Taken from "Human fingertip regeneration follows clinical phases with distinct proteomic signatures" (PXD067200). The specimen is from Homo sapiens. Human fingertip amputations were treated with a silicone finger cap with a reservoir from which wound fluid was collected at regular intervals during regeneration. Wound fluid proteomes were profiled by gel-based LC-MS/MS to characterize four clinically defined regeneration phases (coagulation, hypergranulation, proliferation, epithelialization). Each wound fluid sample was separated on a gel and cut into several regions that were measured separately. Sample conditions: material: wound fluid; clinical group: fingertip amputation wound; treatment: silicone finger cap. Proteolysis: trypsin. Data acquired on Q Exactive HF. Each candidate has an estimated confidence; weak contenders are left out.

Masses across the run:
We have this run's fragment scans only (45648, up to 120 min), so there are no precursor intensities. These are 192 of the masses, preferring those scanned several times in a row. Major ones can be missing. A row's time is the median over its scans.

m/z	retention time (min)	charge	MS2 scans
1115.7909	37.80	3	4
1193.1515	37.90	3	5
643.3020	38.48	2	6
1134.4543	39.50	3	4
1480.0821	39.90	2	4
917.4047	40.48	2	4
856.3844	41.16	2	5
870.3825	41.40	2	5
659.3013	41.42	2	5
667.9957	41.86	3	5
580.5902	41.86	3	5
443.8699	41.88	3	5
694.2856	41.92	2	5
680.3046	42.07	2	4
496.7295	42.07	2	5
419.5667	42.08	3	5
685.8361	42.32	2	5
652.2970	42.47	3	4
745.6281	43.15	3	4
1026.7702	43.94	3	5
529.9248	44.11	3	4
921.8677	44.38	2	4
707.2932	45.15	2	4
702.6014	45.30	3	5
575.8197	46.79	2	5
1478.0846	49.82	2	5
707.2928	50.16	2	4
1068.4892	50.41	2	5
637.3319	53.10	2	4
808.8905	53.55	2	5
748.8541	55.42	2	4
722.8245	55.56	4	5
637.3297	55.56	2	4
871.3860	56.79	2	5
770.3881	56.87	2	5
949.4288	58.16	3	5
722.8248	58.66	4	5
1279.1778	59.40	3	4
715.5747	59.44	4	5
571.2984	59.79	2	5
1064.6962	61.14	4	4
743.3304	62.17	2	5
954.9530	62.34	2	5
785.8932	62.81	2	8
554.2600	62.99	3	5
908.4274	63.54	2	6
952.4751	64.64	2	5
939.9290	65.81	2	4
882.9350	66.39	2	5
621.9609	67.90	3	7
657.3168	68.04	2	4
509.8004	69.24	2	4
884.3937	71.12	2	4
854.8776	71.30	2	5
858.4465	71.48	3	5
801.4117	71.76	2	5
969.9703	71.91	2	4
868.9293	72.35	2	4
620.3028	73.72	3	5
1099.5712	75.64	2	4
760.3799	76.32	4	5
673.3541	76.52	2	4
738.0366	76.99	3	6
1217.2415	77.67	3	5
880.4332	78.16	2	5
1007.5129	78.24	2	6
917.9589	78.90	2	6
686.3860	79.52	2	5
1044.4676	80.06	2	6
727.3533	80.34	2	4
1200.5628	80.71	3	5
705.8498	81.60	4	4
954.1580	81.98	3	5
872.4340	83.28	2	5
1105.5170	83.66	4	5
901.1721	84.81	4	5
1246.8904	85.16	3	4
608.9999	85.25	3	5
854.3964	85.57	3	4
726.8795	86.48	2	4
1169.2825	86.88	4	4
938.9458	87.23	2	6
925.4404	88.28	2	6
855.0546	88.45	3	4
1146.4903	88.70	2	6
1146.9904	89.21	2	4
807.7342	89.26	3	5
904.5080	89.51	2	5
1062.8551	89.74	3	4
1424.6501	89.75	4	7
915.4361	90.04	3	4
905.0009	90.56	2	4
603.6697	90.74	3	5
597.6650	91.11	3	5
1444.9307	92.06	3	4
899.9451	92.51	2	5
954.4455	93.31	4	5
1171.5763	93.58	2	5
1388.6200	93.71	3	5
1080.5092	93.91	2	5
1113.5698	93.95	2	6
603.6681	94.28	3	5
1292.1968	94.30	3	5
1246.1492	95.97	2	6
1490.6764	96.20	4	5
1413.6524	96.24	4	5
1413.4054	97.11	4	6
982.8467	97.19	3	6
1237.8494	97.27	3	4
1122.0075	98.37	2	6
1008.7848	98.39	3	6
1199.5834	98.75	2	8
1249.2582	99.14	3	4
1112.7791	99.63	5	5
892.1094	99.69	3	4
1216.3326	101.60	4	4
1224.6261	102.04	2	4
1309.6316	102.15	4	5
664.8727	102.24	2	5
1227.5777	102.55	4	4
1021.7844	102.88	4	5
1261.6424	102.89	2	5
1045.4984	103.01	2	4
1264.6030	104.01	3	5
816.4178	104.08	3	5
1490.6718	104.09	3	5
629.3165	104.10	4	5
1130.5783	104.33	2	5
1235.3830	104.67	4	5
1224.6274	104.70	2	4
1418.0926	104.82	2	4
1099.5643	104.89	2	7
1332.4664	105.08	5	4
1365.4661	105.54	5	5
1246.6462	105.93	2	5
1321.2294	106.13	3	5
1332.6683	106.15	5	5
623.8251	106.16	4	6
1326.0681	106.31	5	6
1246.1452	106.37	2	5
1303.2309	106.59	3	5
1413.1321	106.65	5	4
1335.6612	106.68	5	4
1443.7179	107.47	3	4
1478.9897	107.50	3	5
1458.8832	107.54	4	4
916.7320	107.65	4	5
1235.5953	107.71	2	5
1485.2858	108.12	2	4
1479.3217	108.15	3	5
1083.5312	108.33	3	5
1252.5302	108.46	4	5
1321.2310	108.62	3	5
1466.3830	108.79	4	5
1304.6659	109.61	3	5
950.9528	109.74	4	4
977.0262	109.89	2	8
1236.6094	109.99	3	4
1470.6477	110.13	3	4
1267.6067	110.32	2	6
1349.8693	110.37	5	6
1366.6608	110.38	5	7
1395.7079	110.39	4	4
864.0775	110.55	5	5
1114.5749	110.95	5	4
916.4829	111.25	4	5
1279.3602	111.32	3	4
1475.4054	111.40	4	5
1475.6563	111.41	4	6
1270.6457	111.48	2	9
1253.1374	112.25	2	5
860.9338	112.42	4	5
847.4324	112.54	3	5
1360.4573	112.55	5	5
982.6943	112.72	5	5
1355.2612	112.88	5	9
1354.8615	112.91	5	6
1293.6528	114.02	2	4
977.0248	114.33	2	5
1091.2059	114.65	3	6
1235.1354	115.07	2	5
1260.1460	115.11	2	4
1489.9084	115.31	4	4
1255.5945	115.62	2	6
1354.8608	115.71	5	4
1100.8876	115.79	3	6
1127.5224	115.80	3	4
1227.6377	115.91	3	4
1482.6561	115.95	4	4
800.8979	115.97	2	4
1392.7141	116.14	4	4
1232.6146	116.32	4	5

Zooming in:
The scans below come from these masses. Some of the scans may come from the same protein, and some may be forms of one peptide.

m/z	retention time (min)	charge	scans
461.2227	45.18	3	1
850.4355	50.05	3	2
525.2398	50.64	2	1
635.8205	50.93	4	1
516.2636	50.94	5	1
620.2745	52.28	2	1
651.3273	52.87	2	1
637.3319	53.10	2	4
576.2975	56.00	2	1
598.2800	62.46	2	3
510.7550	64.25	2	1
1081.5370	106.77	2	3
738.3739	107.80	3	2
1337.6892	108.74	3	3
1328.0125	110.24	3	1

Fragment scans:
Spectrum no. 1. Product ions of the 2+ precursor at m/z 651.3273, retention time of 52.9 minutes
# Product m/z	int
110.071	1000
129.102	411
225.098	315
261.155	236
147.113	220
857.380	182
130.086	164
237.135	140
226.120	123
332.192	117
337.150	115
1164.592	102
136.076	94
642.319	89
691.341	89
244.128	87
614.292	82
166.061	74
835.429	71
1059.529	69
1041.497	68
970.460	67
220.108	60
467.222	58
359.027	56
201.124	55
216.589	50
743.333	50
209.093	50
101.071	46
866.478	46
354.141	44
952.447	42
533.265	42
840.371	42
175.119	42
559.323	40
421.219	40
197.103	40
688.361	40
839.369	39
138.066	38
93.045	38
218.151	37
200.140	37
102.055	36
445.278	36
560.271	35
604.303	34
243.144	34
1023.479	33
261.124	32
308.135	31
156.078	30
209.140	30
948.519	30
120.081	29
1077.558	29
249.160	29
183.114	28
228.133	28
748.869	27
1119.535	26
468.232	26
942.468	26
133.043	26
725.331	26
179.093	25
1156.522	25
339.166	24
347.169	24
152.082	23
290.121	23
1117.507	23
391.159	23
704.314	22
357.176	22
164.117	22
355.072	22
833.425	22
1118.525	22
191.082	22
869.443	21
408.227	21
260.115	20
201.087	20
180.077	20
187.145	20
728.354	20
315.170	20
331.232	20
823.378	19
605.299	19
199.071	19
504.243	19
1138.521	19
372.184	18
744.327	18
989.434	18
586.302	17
Interpretation: HST(fo)IFENLANK
Confidence: 0.90
Protein: Serotransferrin (TF, P02787)
Peak annotations:
m/z 102.055: immonium E
m/z 110.071: immonium H
m/z 120.081: immonium F
m/z 129.102: y_1-H2O
m/z 130.086: y_1-NH3
m/z 147.113: y_1
m/z 197.103: a_2
m/z 200.140: internal NL-CO
m/z 225.098: b_2
m/z 228.133: internal NL
m/z 243.144: y_2-H2O
m/z 244.128: y_2-NH3
m/z 261.155: y_2
m/z 315.170: y_3-NH3
m/z 332.192: y_3
m/z 339.166: internal ENL-H2O
m/z 354.141: b_3
m/z 357.176: internal ENL
m/z 391.159: internal FEN
m/z 445.278: y_4
m/z 467.222: b_4
m/z 504.243: internal IFEN
m/z 559.323: y_5
m/z 586.302: a_5
m/z 614.292: b_5
m/z 642.319: p-H2O^2+
m/z 688.361: y_6
m/z 725.331: b_6-H2O
m/z 743.333: b_6
m/z 835.429: y_7
m/z 839.369: b_7-H2O
m/z 840.371: b_7-H2O 13C
m/z 857.380: b_7
m/z 942.468: a_8
m/z 948.519: y_8
m/z 952.447: b_8-H2O
m/z 970.460: b_8
m/z 1023.479: b_9-H2O
m/z 1041.497: b_9
m/z 1077.558: y_9
m/z 1138.521: b_10-NH3
m/z 1164.592: y_10

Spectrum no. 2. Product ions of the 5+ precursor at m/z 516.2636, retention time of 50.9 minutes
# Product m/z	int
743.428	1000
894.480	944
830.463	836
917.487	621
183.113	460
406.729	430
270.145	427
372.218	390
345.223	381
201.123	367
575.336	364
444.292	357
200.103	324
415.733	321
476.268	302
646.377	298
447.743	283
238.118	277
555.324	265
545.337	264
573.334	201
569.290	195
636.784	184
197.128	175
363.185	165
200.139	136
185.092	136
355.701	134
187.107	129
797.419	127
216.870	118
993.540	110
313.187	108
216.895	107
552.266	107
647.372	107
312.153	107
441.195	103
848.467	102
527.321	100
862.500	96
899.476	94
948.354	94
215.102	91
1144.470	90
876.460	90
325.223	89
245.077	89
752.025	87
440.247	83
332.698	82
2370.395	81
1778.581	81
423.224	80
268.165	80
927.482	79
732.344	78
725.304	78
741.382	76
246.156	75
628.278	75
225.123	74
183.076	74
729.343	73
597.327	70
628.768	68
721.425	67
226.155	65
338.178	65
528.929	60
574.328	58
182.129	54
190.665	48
Interpretation: KPVDEYKDC(cam)HLAQVPSHT(fo)VVAR
Confidence: 0.85
Protein: Serotransferrin (TF, P02787)
Peak annotations:
m/z 226.155: b_2
m/z 246.156: y_2
m/z 312.153: internal PVD
m/z 313.187: internal LAQ
m/z 325.223: b_3
m/z 345.223: y_3
m/z 355.701: y_6^2+
m/z 423.224: b_4-NH3
m/z 440.247: b_4
m/z 441.195: internal PVDE
m/z 444.292: y_4
m/z 447.743: y_8^2+
m/z 552.266: b_5-NH3
m/z 555.324: y_5-H2O
m/z 569.290: b_5
m/z 573.334: y_5
m/z 628.278: b_10-NH3^2+
m/z 636.784: b_10^2+
m/z 732.344: b_6
m/z 797.419: y_7
m/z 876.460: y_8-H2O
m/z 894.480: y_8
m/z 993.540: y_9

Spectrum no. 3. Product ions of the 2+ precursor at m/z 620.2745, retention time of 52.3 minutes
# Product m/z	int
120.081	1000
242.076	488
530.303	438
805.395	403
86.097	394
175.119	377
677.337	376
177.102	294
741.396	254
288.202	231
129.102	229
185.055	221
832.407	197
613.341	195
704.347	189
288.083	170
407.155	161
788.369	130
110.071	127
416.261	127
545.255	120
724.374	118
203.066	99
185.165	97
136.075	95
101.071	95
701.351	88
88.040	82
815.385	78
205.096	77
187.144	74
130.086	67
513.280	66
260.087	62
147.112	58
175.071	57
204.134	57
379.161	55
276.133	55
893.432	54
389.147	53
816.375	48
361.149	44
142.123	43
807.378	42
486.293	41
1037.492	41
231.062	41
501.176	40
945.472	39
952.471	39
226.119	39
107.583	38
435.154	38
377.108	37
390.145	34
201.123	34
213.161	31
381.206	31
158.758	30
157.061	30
Interpretation: not identified

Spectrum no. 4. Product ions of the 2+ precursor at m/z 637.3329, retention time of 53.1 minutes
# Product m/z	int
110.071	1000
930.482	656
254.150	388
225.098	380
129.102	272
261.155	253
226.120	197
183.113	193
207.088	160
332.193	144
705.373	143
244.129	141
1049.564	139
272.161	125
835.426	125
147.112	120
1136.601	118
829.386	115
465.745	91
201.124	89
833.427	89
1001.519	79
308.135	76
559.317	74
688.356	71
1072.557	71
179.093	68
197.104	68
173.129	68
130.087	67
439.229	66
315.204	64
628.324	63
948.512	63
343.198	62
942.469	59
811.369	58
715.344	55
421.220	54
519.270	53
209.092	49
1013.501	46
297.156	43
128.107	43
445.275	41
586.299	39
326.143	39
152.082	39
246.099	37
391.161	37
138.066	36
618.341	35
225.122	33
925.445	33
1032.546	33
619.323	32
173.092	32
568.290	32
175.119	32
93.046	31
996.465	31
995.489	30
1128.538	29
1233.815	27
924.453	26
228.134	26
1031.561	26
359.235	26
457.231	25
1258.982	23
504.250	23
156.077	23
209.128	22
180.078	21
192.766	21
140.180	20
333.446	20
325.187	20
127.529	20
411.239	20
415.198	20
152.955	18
Against scan 1, the neutral mass is about 27.99 Da lighter. Shared peaks include that scan's y_1, y_2, y_3, y_4, y_5, y_6, y_7 and y_8. Moved by the same mass: scan 1's b_3 to 326.143, b_4 to 439.229, b_5 to 586.299, b_6 to 715.344, b_7 to 829.386.
Interpretation: HSTIFENLANK
Confidence: 0.99
Protein: Serotransferrin (TF, P02787)
Peak annotations:
m/z 110.071: immonium H
m/z 129.102: y_1-H2O
m/z 130.087: y_1-NH3
m/z 147.112: y_1
m/z 197.104: a_2
m/z 207.088: b_2-H2O
m/z 225.098: b_2
m/z 228.134: internal NL
m/z 244.129: y_2-NH3
m/z 261.155: y_2
m/z 308.135: b_3-H2O
m/z 326.143: b_3
m/z 332.193: y_3
m/z 391.161: internal FEN
m/z 415.198: b_7^2+
m/z 421.220: b_4-H2O
m/z 439.229: b_4
m/z 445.275: y_4
m/z 559.317: y_5
m/z 568.290: b_5-H2O
m/z 586.299: b_5
m/z 628.324: p-H2O^2+
m/z 688.356: y_6
m/z 715.344: b_6
m/z 811.369: b_7-H2O
m/z 829.386: b_7
m/z 835.426: y_7
m/z 924.453: b_8-H2O
m/z 925.445: b_8-NH3
m/z 942.469: b_8
m/z 948.512: y_8
m/z 995.489: b_9-H2O
m/z 996.465: b_9-NH3
m/z 1013.501: b_9
m/z 1031.561: y_9-H2O
m/z 1032.546: y_9-NH3
m/z 1049.564: y_9
m/z 1136.601: y_10
Likely co-fragmented peptide: VTAAPQSVC(cam)ALR (2+, m/z 636.84): y_1 175.119, b_2 201.124, b_3 272.161, b_4 343.198, y_4 519.270, y_5 618.341, y_6 705.373, y_7 833.427, y_8 930.482, y_9 1001.519, y_10 1072.557

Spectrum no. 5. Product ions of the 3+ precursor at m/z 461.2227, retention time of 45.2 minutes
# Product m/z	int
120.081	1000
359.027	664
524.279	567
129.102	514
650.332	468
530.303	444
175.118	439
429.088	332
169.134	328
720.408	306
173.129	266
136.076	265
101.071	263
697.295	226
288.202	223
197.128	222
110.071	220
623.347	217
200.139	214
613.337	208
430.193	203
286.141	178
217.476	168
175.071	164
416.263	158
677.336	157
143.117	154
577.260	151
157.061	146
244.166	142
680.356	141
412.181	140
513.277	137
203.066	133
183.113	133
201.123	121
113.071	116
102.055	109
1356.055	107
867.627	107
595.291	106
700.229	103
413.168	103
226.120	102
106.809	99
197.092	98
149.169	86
Interpretation: (ac)-KDSGFQM(ox)NQLR
Confidence: 0.65
Close rivals: K(ac)DSGFQM(ox)NQLR [0.05]
Protein: Serotransferrin (TF, P02787), if the peptide is right
Peak annotations for the first candidate:
m/z 101.071: immonium Q
m/z 120.081: immonium F
m/z 143.117: a_1
m/z 175.118: y_1
m/z 286.141: b_2
m/z 288.202: y_2
m/z 412.181: b_4-H2O
m/z 413.168: b_4-NH3
m/z 416.263: y_3
m/z 430.193: b_4
m/z 513.277: y_4-NH3
m/z 530.303: y_4
m/z 577.260: b_5
m/z 613.337: y_5-CH4SO
m/z 677.336: y_5

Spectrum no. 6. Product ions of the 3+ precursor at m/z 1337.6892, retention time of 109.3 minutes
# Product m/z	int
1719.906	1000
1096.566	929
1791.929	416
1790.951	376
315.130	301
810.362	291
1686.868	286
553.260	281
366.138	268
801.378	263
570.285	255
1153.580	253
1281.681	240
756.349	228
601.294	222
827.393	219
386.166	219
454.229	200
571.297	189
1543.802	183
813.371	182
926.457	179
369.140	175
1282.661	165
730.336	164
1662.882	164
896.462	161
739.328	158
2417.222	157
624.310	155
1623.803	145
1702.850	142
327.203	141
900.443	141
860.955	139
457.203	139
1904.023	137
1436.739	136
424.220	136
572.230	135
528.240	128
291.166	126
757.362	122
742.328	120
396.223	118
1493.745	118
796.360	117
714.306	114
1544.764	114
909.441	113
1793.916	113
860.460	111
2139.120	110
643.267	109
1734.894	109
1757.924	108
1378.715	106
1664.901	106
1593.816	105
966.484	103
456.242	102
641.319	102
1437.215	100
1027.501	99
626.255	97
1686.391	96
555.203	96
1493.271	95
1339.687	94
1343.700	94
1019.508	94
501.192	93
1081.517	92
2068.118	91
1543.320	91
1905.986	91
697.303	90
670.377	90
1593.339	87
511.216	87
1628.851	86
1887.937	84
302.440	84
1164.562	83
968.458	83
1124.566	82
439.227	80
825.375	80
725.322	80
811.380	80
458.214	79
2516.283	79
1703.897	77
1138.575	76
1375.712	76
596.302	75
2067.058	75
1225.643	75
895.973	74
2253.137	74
Interpretation: AIAANEADAVTLDAGLVYDAYLAPNNLK(cam)PVVAEFYGSK
Confidence: 0.75
Protein: Serotransferrin (TF, P02787), if the peptide is right
Peak annotations:
m/z 291.166: y_3
m/z 315.130: internal ANE
m/z 327.203: b_4
m/z 386.166: internal AANE
m/z 396.223: internal LAPN
m/z 424.220: b_5-NH3
m/z 439.227: internal PNNL
m/z 454.229: y_4
m/z 511.216: internal AEFY
m/z 553.260: b_6-NH3
m/z 570.285: b_6
m/z 601.294: y_5
m/z 641.319: b_7
m/z 730.336: y_6
m/z 739.328: b_8-NH3
m/z 756.349: b_8
m/z 801.378: y_7
m/z 810.362: b_9-NH3
m/z 827.393: b_9
m/z 860.460: y_15^2+
m/z 860.955: y_15^2+ 13C
m/z 895.973: y_16^2+
m/z 900.443: y_8
m/z 909.441: b_10-NH3
m/z 926.457: b_10
m/z 1027.501: b_11
m/z 1096.566: y_10
m/z 1281.681: y_11
m/z 1378.715: y_25^2+
m/z 1719.906: y_15
m/z 1790.951: y_16
m/z 1904.023: y_17
m/z 2067.058: y_18
m/z 2253.137: y_20

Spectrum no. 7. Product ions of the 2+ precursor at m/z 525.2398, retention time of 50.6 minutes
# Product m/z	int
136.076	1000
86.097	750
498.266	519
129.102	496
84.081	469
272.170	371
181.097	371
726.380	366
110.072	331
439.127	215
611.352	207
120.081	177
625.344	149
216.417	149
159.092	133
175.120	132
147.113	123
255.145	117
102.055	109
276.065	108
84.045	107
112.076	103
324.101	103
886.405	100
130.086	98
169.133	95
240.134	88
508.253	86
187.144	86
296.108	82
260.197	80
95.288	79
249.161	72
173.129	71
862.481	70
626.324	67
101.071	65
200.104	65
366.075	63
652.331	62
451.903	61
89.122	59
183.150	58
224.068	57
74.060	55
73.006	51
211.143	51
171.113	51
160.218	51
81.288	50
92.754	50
Interpretation: YC(cam)DLPEPR
Confidence: 0.99
Protein: Serotransferrin (TF, P02787)
Peak annotations:
m/z 84.045: immonium E-H2O
m/z 86.097: immonium L/I
m/z 102.055: immonium E
m/z 136.076: immonium Y
m/z 175.120: y_1
m/z 183.150: internal LP-CO
m/z 211.143: internal LP
m/z 255.145: y_2-NH3
m/z 272.170: y_2
m/z 276.065: internal C(cam)D
m/z 296.108: a_2
m/z 324.101: b_2
m/z 439.127: b_3
m/z 498.266: y_4
m/z 611.352: y_5
m/z 726.380: y_6
m/z 886.405: y_7

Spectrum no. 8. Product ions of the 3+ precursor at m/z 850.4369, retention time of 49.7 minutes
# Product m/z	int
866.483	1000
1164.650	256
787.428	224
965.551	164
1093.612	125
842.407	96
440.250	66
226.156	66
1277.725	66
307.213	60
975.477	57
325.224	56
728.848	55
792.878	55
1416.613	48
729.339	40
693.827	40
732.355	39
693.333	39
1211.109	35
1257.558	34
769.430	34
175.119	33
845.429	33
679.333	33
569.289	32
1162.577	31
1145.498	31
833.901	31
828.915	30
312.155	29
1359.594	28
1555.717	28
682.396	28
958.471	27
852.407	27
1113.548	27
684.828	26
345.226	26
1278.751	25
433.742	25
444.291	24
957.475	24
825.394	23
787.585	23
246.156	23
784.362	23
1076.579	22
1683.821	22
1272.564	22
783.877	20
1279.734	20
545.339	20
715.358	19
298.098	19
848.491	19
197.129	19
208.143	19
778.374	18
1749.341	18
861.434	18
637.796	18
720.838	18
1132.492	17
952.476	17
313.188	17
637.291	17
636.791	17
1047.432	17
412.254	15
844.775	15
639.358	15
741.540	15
Relative to scan 2, this peptide measures about 27.99 Da lighter. Recurring here: that scan's b_3, b_4, b_5, b_6, b_10^2+, y_2, y_3 and y_4. Moved by the same mass, divided by the ion's charge: scan 2's y_5 to 545.339, y_7 to 769.430, y_8 to 866.483, y_8^2+ to 433.742, y_9 to 965.551.
Interpretation: KPVDEYKDC(cam)HLAQVPSHTVVAR
Confidence: 0.99
Protein: Serotransferrin (TF, P02787)
Peak annotations:
m/z 175.119: y_1
m/z 197.129: internal PV
m/z 208.143: b_2-H2O
m/z 226.156: b_2
m/z 246.156: y_2
m/z 298.098: internal C(cam)H
m/z 307.213: b_3-H2O
m/z 312.155: internal PVD
m/z 313.188: internal LAQ
m/z 325.224: b_3
m/z 345.226: y_3
m/z 412.254: a_4
m/z 433.742: y_8^2+
m/z 440.250: b_4
m/z 444.291: y_4
m/z 545.339: y_5
m/z 569.289: b_5
m/z 636.791: b_10^2+
m/z 637.291: b_10^2+ 13C
m/z 637.796: b_10^2+ 13C2
m/z 639.358: y_12^2+
m/z 682.396: y_6
m/z 693.333: b_11^2+
m/z 728.848: b_12^2+
m/z 732.355: b_6
m/z 769.430: y_7
m/z 783.877: b_13-H2O^2+
m/z 784.362: b_13-NH3^2+
m/z 792.878: b_13^2+
m/z 833.901: b_14-NH3^2+
m/z 842.407: b_14^2+
m/z 845.429: y_15^2+
m/z 866.483: y_8
m/z 957.475: b_8-H2O
m/z 958.471: b_8-H2O 13C
m/z 965.551: y_9
m/z 975.477: b_8
m/z 1076.579: y_10-NH3
m/z 1093.612: y_10
m/z 1162.577: y_20^2+
m/z 1164.650: y_11
m/z 1211.109: y_21^2+
m/z 1272.564: b_10
m/z 1277.725: y_12
m/z 1683.821: b_14

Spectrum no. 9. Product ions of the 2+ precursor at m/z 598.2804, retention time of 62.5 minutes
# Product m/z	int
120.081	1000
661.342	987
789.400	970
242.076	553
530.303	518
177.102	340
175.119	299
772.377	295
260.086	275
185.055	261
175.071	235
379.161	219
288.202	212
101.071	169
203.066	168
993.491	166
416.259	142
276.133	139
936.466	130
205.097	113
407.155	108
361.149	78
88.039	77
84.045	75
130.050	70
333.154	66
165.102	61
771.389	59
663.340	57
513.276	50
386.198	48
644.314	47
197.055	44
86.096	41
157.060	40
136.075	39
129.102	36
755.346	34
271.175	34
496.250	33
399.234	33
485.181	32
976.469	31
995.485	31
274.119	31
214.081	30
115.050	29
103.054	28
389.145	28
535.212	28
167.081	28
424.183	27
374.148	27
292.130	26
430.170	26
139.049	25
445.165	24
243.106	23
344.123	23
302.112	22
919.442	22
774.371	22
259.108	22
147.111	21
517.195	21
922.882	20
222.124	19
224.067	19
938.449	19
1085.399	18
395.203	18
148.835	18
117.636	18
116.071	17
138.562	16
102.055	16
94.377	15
Interpretation: DSGFQMNQLR
Confidence: 0.99
Protein: Serotransferrin (TF, P02787)
Peak annotations:
m/z 84.045: immonium Q-NH3
m/z 86.096: immonium L/I
m/z 88.039: a_1
m/z 101.071: immonium Q
m/z 120.081: immonium F
m/z 175.071: a_2
m/z 175.119: y_1
m/z 177.102: internal GF-CO
m/z 185.055: b_2-H2O
m/z 203.066: b_2
m/z 205.097: internal GF
m/z 242.076: b_3-H2O
m/z 243.106: internal NQ
m/z 260.086: b_3
m/z 271.175: y_2-NH3
m/z 274.119: internal SGF-H2O
m/z 276.133: internal FQ
m/z 288.202: y_2
m/z 292.130: internal SGF
m/z 333.154: internal GFQ
m/z 374.148: internal QMN
m/z 379.161: a_4
m/z 389.145: b_4-H2O
m/z 395.203: y_6^2+
m/z 399.234: y_3-NH3
m/z 407.155: b_4
m/z 416.259: y_3
m/z 513.276: y_4-NH3
m/z 530.303: y_4
m/z 535.212: b_5
m/z 644.314: y_5-NH3
m/z 661.342: y_5
m/z 772.377: y_6-NH3
m/z 789.400: y_6
m/z 919.442: y_7-NH3
m/z 936.466: y_7
m/z 976.469: y_8-NH3
m/z 993.491: y_8

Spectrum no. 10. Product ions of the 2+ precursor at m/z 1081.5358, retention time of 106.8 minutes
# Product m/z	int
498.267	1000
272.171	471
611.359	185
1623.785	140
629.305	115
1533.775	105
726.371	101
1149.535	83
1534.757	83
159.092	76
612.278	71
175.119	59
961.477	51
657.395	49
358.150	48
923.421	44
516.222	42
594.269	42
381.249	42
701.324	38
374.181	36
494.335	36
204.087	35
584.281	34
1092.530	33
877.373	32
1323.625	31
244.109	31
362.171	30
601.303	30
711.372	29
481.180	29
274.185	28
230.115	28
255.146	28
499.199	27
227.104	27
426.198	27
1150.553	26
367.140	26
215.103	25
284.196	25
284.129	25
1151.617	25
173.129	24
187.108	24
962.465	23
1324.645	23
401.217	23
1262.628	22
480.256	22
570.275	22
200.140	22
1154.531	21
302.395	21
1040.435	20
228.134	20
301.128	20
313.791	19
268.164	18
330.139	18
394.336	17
Compared with scan 7, this peptide measures about 1112.59 Da heavier. The peaks in common include that scan's y_1, y_2, y_4 and y_5.
Interpretation: SAGWNIPIGLLYC(triox)DLPEPR
Confidence: 0.90
Protein: Serotransferrin (TF, P02787)
Peak annotations:
m/z 159.092: immonium W
m/z 175.119: y_1
m/z 200.140: internal NI-CO
m/z 227.104: internal PE
m/z 228.134: internal NI
m/z 244.109: internal GW
m/z 255.146: y_2-NH3
m/z 268.164: internal PIG
m/z 272.171: y_2
m/z 284.196: internal IGL
m/z 301.128: internal WN
m/z 358.150: internal GWN
m/z 381.249: internal IPIG
m/z 401.217: y_3
m/z 480.256: y_4-H2O
m/z 494.335: internal PIGLL
m/z 498.267: y_4
m/z 499.199: b_5-NH3
m/z 516.222: b_5
m/z 611.359: y_5
m/z 612.278: b_6-NH3
m/z 629.305: b_6
m/z 657.395: internal PIGLLY
m/z 877.373: y_7
m/z 1040.435: y_8
m/z 1323.625: y_11
m/z 1533.775: y_13

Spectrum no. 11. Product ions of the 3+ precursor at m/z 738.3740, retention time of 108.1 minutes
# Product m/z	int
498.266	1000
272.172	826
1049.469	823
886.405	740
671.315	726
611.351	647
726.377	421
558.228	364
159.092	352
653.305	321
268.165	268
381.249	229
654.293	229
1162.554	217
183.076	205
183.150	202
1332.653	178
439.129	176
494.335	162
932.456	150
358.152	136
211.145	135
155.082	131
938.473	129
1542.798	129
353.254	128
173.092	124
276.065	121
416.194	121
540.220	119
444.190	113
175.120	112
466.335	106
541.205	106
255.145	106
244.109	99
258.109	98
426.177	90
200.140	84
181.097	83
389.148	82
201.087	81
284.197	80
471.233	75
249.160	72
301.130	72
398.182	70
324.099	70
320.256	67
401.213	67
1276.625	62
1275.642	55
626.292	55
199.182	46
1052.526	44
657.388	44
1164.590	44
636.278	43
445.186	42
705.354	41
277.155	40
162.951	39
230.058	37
Against scan 10, this peptide measures about 51.04 Da heavier. Recurring here: that scan's y_1, y_2, y_3, y_4 and y_5.
Interpretation: (ac)-SAGWNIPIGLLYC(cam)DLPEPR
Confidence: 0.85
Protein: Serotransferrin (TF, P02787)
Peak annotations:
m/z 159.092: immonium W
m/z 173.092: a_2
m/z 175.120: y_1
m/z 183.076: b_2-H2O
m/z 183.150: internal IP-CO
m/z 201.087: b_2
m/z 211.145: internal IP
m/z 244.109: internal GW
m/z 249.160: internal LY-CO
m/z 255.145: y_2-NH3
m/z 258.109: b_3
m/z 268.165: internal PIG
m/z 272.172: y_2
m/z 276.065: internal C(cam)D
m/z 277.155: internal LY
m/z 284.197: internal IGL
m/z 301.130: internal WN
m/z 324.099: internal YC(cam)
m/z 358.152: internal GWN
m/z 381.249: internal IPIG
m/z 389.148: internal C(cam)DL
m/z 401.213: y_3
m/z 416.194: a_4
m/z 426.177: b_4-H2O
m/z 439.129: internal YC(cam)D
m/z 444.190: b_4
m/z 471.233: internal GWNI
m/z 494.335: internal PIGLL
m/z 498.266: y_4
m/z 540.220: b_5-H2O
m/z 541.205: b_5-NH3
m/z 558.228: b_5
m/z 611.351: y_5
m/z 653.305: b_6-H2O
m/z 654.293: b_6-NH3
m/z 671.315: b_6
m/z 726.377: y_6
m/z 886.405: y_7
m/z 938.473: b_9
m/z 1049.469: y_8
m/z 1162.554: y_9
m/z 1275.642: y_10
m/z 1332.653: y_11
m/z 1542.798: y_13

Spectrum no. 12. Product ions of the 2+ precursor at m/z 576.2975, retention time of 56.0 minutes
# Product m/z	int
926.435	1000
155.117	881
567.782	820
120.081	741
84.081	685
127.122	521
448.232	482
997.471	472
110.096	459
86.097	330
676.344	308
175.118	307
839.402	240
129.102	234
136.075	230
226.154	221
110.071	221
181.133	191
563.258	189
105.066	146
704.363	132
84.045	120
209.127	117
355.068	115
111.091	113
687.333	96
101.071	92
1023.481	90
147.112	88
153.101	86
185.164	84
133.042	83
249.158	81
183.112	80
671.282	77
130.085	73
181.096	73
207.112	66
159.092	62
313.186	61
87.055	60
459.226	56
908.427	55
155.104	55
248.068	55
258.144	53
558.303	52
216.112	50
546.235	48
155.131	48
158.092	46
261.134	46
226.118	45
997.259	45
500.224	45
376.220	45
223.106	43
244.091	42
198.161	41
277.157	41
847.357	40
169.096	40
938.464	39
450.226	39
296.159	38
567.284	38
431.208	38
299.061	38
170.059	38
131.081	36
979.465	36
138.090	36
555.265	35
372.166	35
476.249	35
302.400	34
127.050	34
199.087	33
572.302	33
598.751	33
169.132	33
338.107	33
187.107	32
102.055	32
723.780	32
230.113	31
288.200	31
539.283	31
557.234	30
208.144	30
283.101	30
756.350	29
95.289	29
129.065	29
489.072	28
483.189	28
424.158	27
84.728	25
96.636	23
Interpretation: (+26)-KASYLDC(cam)IR
Confidence: 0.90
Protein: Serotransferrin (TF, P02787)
Peak annotations:
m/z 84.081: immonium K-NH3
m/z 86.097: immonium L/I
m/z 127.122: a_1
m/z 133.042: immonium C(cam)
m/z 136.075: immonium Y
m/z 155.117: b_1
m/z 158.092: y_1-NH3
m/z 175.118: y_1
m/z 198.161: a_2
m/z 208.144: b_2-H2O
m/z 209.127: b_2-NH3
m/z 226.154: b_2
m/z 230.113: b_4-NH3^2+
m/z 288.200: y_2
m/z 296.159: b_3-NH3
m/z 313.186: b_3
m/z 431.208: y_3-NH3
m/z 448.232: y_3
m/z 459.226: b_4-NH3
m/z 476.249: b_4
m/z 546.235: y_4-NH3
m/z 563.258: y_4
m/z 567.284: p-H2O^2+
m/z 567.782: p-NH3^2+
m/z 572.302: b_5-NH3
m/z 676.344: y_5
m/z 687.333: b_6-NH3
m/z 704.363: b_6
m/z 839.402: y_6
m/z 847.357: b_7-NH3
m/z 908.427: y_7-H2O
m/z 926.435: y_7
m/z 979.465: y_8-H2O
m/z 997.471: y_8

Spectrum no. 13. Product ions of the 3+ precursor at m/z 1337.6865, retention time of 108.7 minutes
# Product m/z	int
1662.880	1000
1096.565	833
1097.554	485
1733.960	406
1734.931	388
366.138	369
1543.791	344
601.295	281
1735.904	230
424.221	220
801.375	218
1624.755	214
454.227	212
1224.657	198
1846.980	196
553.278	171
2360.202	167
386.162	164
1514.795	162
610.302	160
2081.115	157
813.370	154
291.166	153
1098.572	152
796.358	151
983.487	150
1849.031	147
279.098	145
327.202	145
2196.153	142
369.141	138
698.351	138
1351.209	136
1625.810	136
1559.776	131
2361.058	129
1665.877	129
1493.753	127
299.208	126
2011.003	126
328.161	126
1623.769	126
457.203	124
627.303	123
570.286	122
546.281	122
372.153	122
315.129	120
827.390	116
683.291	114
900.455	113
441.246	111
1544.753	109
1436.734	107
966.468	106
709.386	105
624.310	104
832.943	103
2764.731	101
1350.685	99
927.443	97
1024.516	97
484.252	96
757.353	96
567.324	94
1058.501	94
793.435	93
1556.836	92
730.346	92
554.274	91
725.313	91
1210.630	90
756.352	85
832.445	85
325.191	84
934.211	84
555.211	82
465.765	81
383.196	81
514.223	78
Interpretation: AIAANE(cam)ADAVTLDAGLVYDAYLAPNNLKPVVAEFYGSK
Confidence: 0.20
Close rivals: AIAANEAD(cam)AVTLDAGLVYDAYLAPNNLKPVVAEFYGSK [0.10]
Protein: Serotransferrin (TF, P02787), if the peptide is right
Peak annotations for the first candidate:
m/z 291.166: y_3
m/z 299.208: a_4
m/z 327.202: b_4
m/z 372.153: internal ANE(cam)
m/z 424.221: b_5-NH3
m/z 441.246: b_5
m/z 454.227: y_4
m/z 567.324: internal PNNLK
m/z 601.295: y_5
m/z 627.303: b_6
m/z 698.351: b_7
m/z 730.346: y_6
m/z 796.358: b_8-NH3
m/z 801.375: y_7
m/z 813.370: b_8
m/z 900.455: y_8
m/z 966.468: b_10-NH3
m/z 983.487: b_10
m/z 1096.565: y_10
m/z 1098.572: y_20^2+
m/z 1224.657: y_11
m/z 1514.795: y_28^2+
m/z 1662.880: y_15
m/z 1846.980: y_17
m/z 2081.115: y_19
m/z 2196.153: y_20

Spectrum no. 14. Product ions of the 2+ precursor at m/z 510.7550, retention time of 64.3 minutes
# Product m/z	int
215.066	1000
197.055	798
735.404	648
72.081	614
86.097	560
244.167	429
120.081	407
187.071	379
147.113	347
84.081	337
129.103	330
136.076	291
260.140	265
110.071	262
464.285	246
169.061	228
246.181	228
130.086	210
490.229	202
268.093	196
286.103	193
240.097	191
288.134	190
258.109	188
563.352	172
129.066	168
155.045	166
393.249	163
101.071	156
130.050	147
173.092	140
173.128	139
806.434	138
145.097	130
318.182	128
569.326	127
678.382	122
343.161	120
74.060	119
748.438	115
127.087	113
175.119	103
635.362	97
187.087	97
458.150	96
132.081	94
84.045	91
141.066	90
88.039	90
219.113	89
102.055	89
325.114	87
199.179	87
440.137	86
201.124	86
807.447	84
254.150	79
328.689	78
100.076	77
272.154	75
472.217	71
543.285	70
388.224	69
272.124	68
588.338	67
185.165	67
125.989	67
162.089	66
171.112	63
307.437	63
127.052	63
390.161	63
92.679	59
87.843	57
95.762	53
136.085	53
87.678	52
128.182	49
Interpretation: (ac)-DGAGDVAFVK
Confidence: 0.65
Protein: Serotransferrin (TF, P02787), if the peptide is right
Peak annotations:
m/z 72.081: immonium V
m/z 84.081: immonium K-NH3
m/z 88.039: immonium D
m/z 101.071: internal GA-CO
m/z 120.081: immonium F
m/z 129.066: internal GA
m/z 129.103: y_1-H2O
m/z 130.050: a_1
m/z 130.086: y_1-NH3
m/z 147.113: y_1
m/z 171.112: internal VA
m/z 187.071: a_2
m/z 197.055: b_2-H2O
m/z 215.066: b_2
m/z 219.113: internal AF
m/z 246.181: y_2
m/z 258.109: a_3
m/z 268.093: b_3-H2O
m/z 272.124: internal GDV
m/z 286.103: b_3
m/z 318.182: internal VAF
m/z 325.114: b_4-H2O
m/z 343.161: internal AGDV
m/z 393.249: y_3
m/z 440.137: b_5-H2O
m/z 458.150: b_5
m/z 464.285: y_4
m/z 563.352: y_5
m/z 678.382: y_6
m/z 735.404: y_7
m/z 806.434: y_8

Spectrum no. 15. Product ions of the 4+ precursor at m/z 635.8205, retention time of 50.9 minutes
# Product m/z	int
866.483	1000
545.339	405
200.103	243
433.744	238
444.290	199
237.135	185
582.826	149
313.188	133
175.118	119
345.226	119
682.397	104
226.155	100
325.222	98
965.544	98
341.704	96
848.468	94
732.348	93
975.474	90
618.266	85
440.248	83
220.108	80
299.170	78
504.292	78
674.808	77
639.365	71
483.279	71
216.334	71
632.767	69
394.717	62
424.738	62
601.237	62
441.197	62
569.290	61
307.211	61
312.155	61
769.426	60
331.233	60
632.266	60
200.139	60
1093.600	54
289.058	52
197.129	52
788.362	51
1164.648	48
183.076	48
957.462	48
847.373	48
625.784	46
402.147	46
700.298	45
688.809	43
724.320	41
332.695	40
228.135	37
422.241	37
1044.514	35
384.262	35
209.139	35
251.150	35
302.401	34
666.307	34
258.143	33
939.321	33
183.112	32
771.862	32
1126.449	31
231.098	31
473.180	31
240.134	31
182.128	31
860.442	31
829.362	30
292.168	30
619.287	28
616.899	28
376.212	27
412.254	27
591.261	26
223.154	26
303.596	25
Compared with scan 8, this peptide measures about 9.04 Da lighter. Shared peaks include that scan's y_6, y_7, y_8, y_8^2+, y_9, y_10, y_11 and y_12^2+. Shifted by that mass, divided by the ion's charge: that scan's b_10^2+ to 632.266, b_11^2+ to 688.809, b_12^2+ to 724.320, b_13^2+ to 788.362.
Interpretation: KPVDEYKDC(triox)HLAQVPSHTVVAR
Confidence: 0.90
Protein: Serotransferrin (TF, P02787)
Peak annotations:
m/z 175.118: y_1
m/z 197.129: internal PV
m/z 200.103: internal AQ
m/z 223.154: internal HL-CO
m/z 226.155: b_2
m/z 228.135: y_6^3+
m/z 251.150: internal HL
m/z 289.058: internal C(triox)H
m/z 299.170: internal AQV
m/z 307.211: b_3-H2O
m/z 312.155: internal PVD
m/z 313.188: internal LAQ
m/z 325.222: b_3
m/z 332.695: y_6-H2O^2+
m/z 341.704: y_6^2+
m/z 345.226: y_3
m/z 376.212: y_7-H2O^2+
m/z 412.254: a_4
m/z 422.241: b_4-H2O
m/z 424.738: y_8-H2O^2+
m/z 433.744: y_8^2+
m/z 440.248: b_4
m/z 441.197: internal PVDE
m/z 444.290: y_4
m/z 473.180: internal C(triox)HLA
m/z 483.279: y_9^2+
m/z 545.339: y_5
m/z 569.290: b_5
m/z 582.826: y_11^2+
m/z 632.266: b_10^2+
m/z 632.767: b_10^2+ 13C
m/z 639.365: y_12^2+
m/z 682.397: y_6
m/z 688.809: b_11^2+
m/z 724.320: b_12^2+
m/z 732.348: b_6
m/z 769.426: y_7
m/z 788.362: b_13^2+
m/z 848.468: y_8-H2O
m/z 860.442: b_7
m/z 866.483: y_8
m/z 957.462: b_8-H2O
m/z 965.544: y_9
m/z 975.474: b_8
m/z 1093.600: y_10
m/z 1164.648: y_11

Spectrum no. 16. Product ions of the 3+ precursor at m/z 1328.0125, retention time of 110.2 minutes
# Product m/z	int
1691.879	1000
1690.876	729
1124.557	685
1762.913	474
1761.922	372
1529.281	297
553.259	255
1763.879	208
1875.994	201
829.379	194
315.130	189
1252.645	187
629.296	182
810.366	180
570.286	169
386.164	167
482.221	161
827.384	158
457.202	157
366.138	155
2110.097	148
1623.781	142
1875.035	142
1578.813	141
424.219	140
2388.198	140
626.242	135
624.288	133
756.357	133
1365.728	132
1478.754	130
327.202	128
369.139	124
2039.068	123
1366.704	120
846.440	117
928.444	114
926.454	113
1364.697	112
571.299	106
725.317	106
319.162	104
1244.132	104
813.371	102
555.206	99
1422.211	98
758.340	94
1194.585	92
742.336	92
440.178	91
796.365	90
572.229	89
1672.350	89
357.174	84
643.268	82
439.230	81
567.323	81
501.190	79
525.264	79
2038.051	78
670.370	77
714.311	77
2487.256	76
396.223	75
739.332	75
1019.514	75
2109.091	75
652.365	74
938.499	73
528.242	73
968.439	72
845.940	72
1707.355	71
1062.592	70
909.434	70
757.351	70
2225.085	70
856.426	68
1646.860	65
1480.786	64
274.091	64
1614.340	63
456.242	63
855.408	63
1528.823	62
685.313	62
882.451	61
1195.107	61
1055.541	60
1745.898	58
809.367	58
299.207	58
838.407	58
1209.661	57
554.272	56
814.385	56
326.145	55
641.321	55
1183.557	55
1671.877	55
Interpretation: AIAANEADAVTLDAGLVYDAYLAPNNLKPVVAEFYGS(fo)K
Confidence: 0.85
Protein: Serotransferrin (TF, P02787)
Peak annotations:
m/z 299.207: a_4
m/z 315.130: internal ANE
m/z 319.162: y_3
m/z 326.145: internal PNN
m/z 327.202: b_4
m/z 357.174: internal ADAV
m/z 386.164: internal AANE
m/z 396.223: internal LAPN
m/z 424.219: b_5-NH3
m/z 439.230: internal PNNL
m/z 440.178: internal EFY
m/z 482.221: y_4
m/z 553.259: b_6-NH3
m/z 554.272: y_10-NH3^2+
m/z 567.323: internal PNNLK
m/z 570.286: b_6
m/z 624.288: b_7-NH3
m/z 629.296: y_5
m/z 641.321: b_7
m/z 739.332: b_8-NH3
m/z 756.357: b_8
m/z 758.340: y_6
m/z 809.367: b_9-H2O
m/z 810.366: b_9-NH3
m/z 827.384: b_9
m/z 829.379: y_7
m/z 845.940: y_15^2+
m/z 846.440: y_15^2+ 13C
m/z 909.434: b_10-NH3
m/z 926.454: b_10
m/z 928.444: y_8
m/z 1124.557: y_10
m/z 1252.645: y_11
m/z 1365.728: y_12
m/z 1478.754: b_16-H2O
m/z 1578.813: b_17-NH3
m/z 1690.876: y_15
m/z 1691.879: y_15 13C
m/z 1761.922: y_16
m/z 1762.913: y_16 13C
m/z 2038.051: y_18
m/z 2039.068: y_18 13C
m/z 2109.091: y_19
m/z 2110.097: y_19 13C

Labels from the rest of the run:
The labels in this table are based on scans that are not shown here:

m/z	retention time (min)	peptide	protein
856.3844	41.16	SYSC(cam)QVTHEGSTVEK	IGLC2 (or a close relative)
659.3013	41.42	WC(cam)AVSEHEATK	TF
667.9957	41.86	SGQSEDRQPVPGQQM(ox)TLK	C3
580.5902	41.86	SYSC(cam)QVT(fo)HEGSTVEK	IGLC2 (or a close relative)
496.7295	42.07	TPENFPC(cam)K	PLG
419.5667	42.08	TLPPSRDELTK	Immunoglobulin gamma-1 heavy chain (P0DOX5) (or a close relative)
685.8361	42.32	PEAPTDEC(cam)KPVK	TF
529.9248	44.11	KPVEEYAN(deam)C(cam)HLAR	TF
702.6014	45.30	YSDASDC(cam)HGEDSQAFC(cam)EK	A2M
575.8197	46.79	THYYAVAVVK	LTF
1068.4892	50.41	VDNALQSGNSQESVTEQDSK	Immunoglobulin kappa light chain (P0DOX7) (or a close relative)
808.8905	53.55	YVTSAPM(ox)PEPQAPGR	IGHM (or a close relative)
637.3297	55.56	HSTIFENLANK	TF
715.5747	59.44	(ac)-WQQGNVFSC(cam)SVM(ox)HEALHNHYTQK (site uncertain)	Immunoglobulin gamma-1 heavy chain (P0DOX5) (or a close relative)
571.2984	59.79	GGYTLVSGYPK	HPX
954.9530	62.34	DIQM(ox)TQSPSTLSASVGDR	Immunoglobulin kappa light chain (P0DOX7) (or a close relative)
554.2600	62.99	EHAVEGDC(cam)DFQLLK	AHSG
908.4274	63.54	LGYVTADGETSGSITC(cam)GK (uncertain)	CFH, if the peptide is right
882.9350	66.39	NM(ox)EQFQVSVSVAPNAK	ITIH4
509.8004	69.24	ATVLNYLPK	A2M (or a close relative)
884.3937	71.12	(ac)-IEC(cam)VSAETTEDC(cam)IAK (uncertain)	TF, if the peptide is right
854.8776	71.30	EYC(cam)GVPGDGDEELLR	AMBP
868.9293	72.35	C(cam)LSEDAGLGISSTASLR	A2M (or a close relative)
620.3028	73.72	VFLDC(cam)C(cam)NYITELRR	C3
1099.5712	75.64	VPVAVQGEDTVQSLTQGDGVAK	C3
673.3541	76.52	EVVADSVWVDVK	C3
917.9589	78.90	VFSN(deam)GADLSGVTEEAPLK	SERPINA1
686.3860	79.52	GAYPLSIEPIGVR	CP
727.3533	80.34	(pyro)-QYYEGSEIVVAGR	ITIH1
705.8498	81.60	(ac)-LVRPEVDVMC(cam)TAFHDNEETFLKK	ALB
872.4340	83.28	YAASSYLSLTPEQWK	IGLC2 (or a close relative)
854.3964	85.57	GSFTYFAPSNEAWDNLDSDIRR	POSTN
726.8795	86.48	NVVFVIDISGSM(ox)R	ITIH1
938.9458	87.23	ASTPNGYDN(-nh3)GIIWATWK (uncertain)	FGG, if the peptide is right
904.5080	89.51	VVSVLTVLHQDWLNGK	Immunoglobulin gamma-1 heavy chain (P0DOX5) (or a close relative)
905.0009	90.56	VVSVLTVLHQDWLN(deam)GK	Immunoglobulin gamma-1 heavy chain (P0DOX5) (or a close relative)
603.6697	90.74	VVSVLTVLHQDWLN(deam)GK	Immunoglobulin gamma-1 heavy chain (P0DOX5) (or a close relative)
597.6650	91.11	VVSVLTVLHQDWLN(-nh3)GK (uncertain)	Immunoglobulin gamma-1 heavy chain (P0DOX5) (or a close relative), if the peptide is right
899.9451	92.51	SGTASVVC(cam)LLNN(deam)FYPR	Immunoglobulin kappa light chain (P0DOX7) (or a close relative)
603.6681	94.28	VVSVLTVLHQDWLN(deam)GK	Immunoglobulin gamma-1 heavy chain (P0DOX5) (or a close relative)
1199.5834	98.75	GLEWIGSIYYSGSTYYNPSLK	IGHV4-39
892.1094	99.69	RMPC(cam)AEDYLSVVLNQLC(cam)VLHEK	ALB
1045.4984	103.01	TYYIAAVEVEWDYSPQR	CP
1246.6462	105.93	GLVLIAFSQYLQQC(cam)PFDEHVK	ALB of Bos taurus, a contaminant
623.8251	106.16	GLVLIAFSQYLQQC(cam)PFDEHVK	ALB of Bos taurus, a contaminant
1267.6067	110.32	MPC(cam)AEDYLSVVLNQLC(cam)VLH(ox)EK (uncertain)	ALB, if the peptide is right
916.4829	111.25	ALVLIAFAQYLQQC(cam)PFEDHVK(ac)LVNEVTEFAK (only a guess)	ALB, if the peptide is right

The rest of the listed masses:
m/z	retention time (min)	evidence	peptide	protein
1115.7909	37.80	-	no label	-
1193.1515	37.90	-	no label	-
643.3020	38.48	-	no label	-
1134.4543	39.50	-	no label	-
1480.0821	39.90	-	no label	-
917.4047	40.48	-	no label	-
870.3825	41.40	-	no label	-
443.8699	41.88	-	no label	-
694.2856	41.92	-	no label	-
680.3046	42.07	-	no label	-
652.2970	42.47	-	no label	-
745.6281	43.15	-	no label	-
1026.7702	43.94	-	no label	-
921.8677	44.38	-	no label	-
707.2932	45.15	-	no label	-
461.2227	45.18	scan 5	(ac)-KDSGFQM(ox)NQLR (uncertain)	TF, if the peptide is right
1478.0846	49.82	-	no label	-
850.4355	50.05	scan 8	KPVDEYKDC(cam)HLAQVPSHTVVAR	TF
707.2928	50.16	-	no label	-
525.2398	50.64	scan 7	YC(cam)DLPEPR	TF
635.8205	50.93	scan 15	KPVDEYKDC(triox)HLAQVPSHTVVAR	TF
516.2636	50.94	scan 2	KPVDEYKDC(cam)HLAQVPSHT(fo)VVAR	TF
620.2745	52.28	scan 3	no label	-
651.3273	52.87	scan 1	HST(fo)IFENLANK	TF
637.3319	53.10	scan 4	HSTIFENLANK	TF
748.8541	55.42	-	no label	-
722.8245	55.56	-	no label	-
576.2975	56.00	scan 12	(+26)-KASYLDC(cam)IR	TF
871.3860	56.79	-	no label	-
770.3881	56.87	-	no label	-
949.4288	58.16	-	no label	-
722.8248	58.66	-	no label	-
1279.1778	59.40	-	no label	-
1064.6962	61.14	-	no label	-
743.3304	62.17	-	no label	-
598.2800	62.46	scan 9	DSGFQMNQLR	TF
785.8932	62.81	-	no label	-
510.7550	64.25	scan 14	(ac)-DGAGDVAFVK (uncertain)	TF, if the peptide is right
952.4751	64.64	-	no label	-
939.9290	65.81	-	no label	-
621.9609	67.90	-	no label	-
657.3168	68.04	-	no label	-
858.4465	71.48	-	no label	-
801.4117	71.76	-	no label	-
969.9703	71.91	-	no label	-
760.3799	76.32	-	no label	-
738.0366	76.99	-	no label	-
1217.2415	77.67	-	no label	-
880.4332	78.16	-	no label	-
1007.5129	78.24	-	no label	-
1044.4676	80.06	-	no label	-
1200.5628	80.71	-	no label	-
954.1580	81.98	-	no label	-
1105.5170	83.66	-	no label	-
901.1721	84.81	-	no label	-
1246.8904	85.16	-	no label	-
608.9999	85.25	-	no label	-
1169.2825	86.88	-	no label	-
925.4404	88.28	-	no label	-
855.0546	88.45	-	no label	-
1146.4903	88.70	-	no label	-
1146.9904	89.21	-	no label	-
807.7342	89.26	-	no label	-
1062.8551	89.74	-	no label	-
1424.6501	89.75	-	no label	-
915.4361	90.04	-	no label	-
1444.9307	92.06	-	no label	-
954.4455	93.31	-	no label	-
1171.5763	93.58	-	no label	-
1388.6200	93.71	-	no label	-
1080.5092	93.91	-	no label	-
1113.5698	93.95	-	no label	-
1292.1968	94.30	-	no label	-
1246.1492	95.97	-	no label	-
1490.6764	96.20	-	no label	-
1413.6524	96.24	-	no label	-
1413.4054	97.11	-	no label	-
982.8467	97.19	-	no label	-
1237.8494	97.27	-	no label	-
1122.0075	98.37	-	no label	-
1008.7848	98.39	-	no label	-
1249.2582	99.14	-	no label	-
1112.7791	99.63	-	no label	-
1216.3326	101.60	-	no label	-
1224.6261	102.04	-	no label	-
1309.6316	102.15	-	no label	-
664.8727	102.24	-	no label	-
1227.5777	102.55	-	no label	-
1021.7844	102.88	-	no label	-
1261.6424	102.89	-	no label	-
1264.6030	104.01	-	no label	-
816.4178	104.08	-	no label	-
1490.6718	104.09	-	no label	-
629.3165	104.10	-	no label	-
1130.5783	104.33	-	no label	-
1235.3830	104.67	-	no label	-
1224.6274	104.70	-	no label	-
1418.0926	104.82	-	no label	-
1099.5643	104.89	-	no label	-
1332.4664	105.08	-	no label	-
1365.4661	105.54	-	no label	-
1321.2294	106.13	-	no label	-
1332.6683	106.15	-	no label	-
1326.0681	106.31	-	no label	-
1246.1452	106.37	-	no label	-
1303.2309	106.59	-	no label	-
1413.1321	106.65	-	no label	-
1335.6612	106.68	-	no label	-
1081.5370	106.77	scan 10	SAGWNIPIGLLYC(triox)DLPEPR	TF
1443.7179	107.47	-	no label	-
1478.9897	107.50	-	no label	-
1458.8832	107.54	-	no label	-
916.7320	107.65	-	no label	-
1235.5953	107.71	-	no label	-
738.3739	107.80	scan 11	(ac)-SAGWNIPIGLLYC(cam)DLPEPR	TF
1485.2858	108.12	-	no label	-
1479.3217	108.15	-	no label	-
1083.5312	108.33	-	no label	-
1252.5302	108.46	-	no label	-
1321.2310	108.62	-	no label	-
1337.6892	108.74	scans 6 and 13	AIAANEADAVTLDAGLVYDAYLAPNNLK(cam)PVVAEFYGSK (uncertain)	TF, if the peptide is right
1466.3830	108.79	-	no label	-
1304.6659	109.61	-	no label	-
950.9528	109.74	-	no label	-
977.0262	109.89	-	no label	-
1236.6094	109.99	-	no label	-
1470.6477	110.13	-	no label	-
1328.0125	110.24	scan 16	AIAANEADAVTLDAGLVYDAYLAPNNLKPVVAEFYGS(fo)K	TF
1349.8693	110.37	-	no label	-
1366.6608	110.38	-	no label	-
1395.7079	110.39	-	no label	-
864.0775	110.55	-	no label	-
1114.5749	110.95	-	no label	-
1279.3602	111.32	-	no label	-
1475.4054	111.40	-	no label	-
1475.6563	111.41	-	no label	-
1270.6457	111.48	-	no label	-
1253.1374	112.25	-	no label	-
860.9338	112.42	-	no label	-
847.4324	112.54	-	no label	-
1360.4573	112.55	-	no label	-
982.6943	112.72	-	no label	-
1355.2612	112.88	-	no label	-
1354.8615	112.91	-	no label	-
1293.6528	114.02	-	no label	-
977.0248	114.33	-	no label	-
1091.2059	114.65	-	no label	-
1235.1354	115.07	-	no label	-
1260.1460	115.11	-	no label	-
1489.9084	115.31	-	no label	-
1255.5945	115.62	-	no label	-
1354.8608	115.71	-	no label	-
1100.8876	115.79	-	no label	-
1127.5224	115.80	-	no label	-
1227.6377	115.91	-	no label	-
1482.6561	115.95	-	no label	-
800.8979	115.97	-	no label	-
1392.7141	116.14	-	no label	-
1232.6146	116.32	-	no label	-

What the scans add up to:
- Scans 1, 2, 4, 7, 8, 9, 10, 11, 12, 15 and 16: 7 peptides of Serotransferrin (TF, P02787). These scans cover residues 61-107, 123-132, 144-162, 226-236 and 252-273 of its 698 residues. Scans 5, 6, 13 and 14 may belong here too.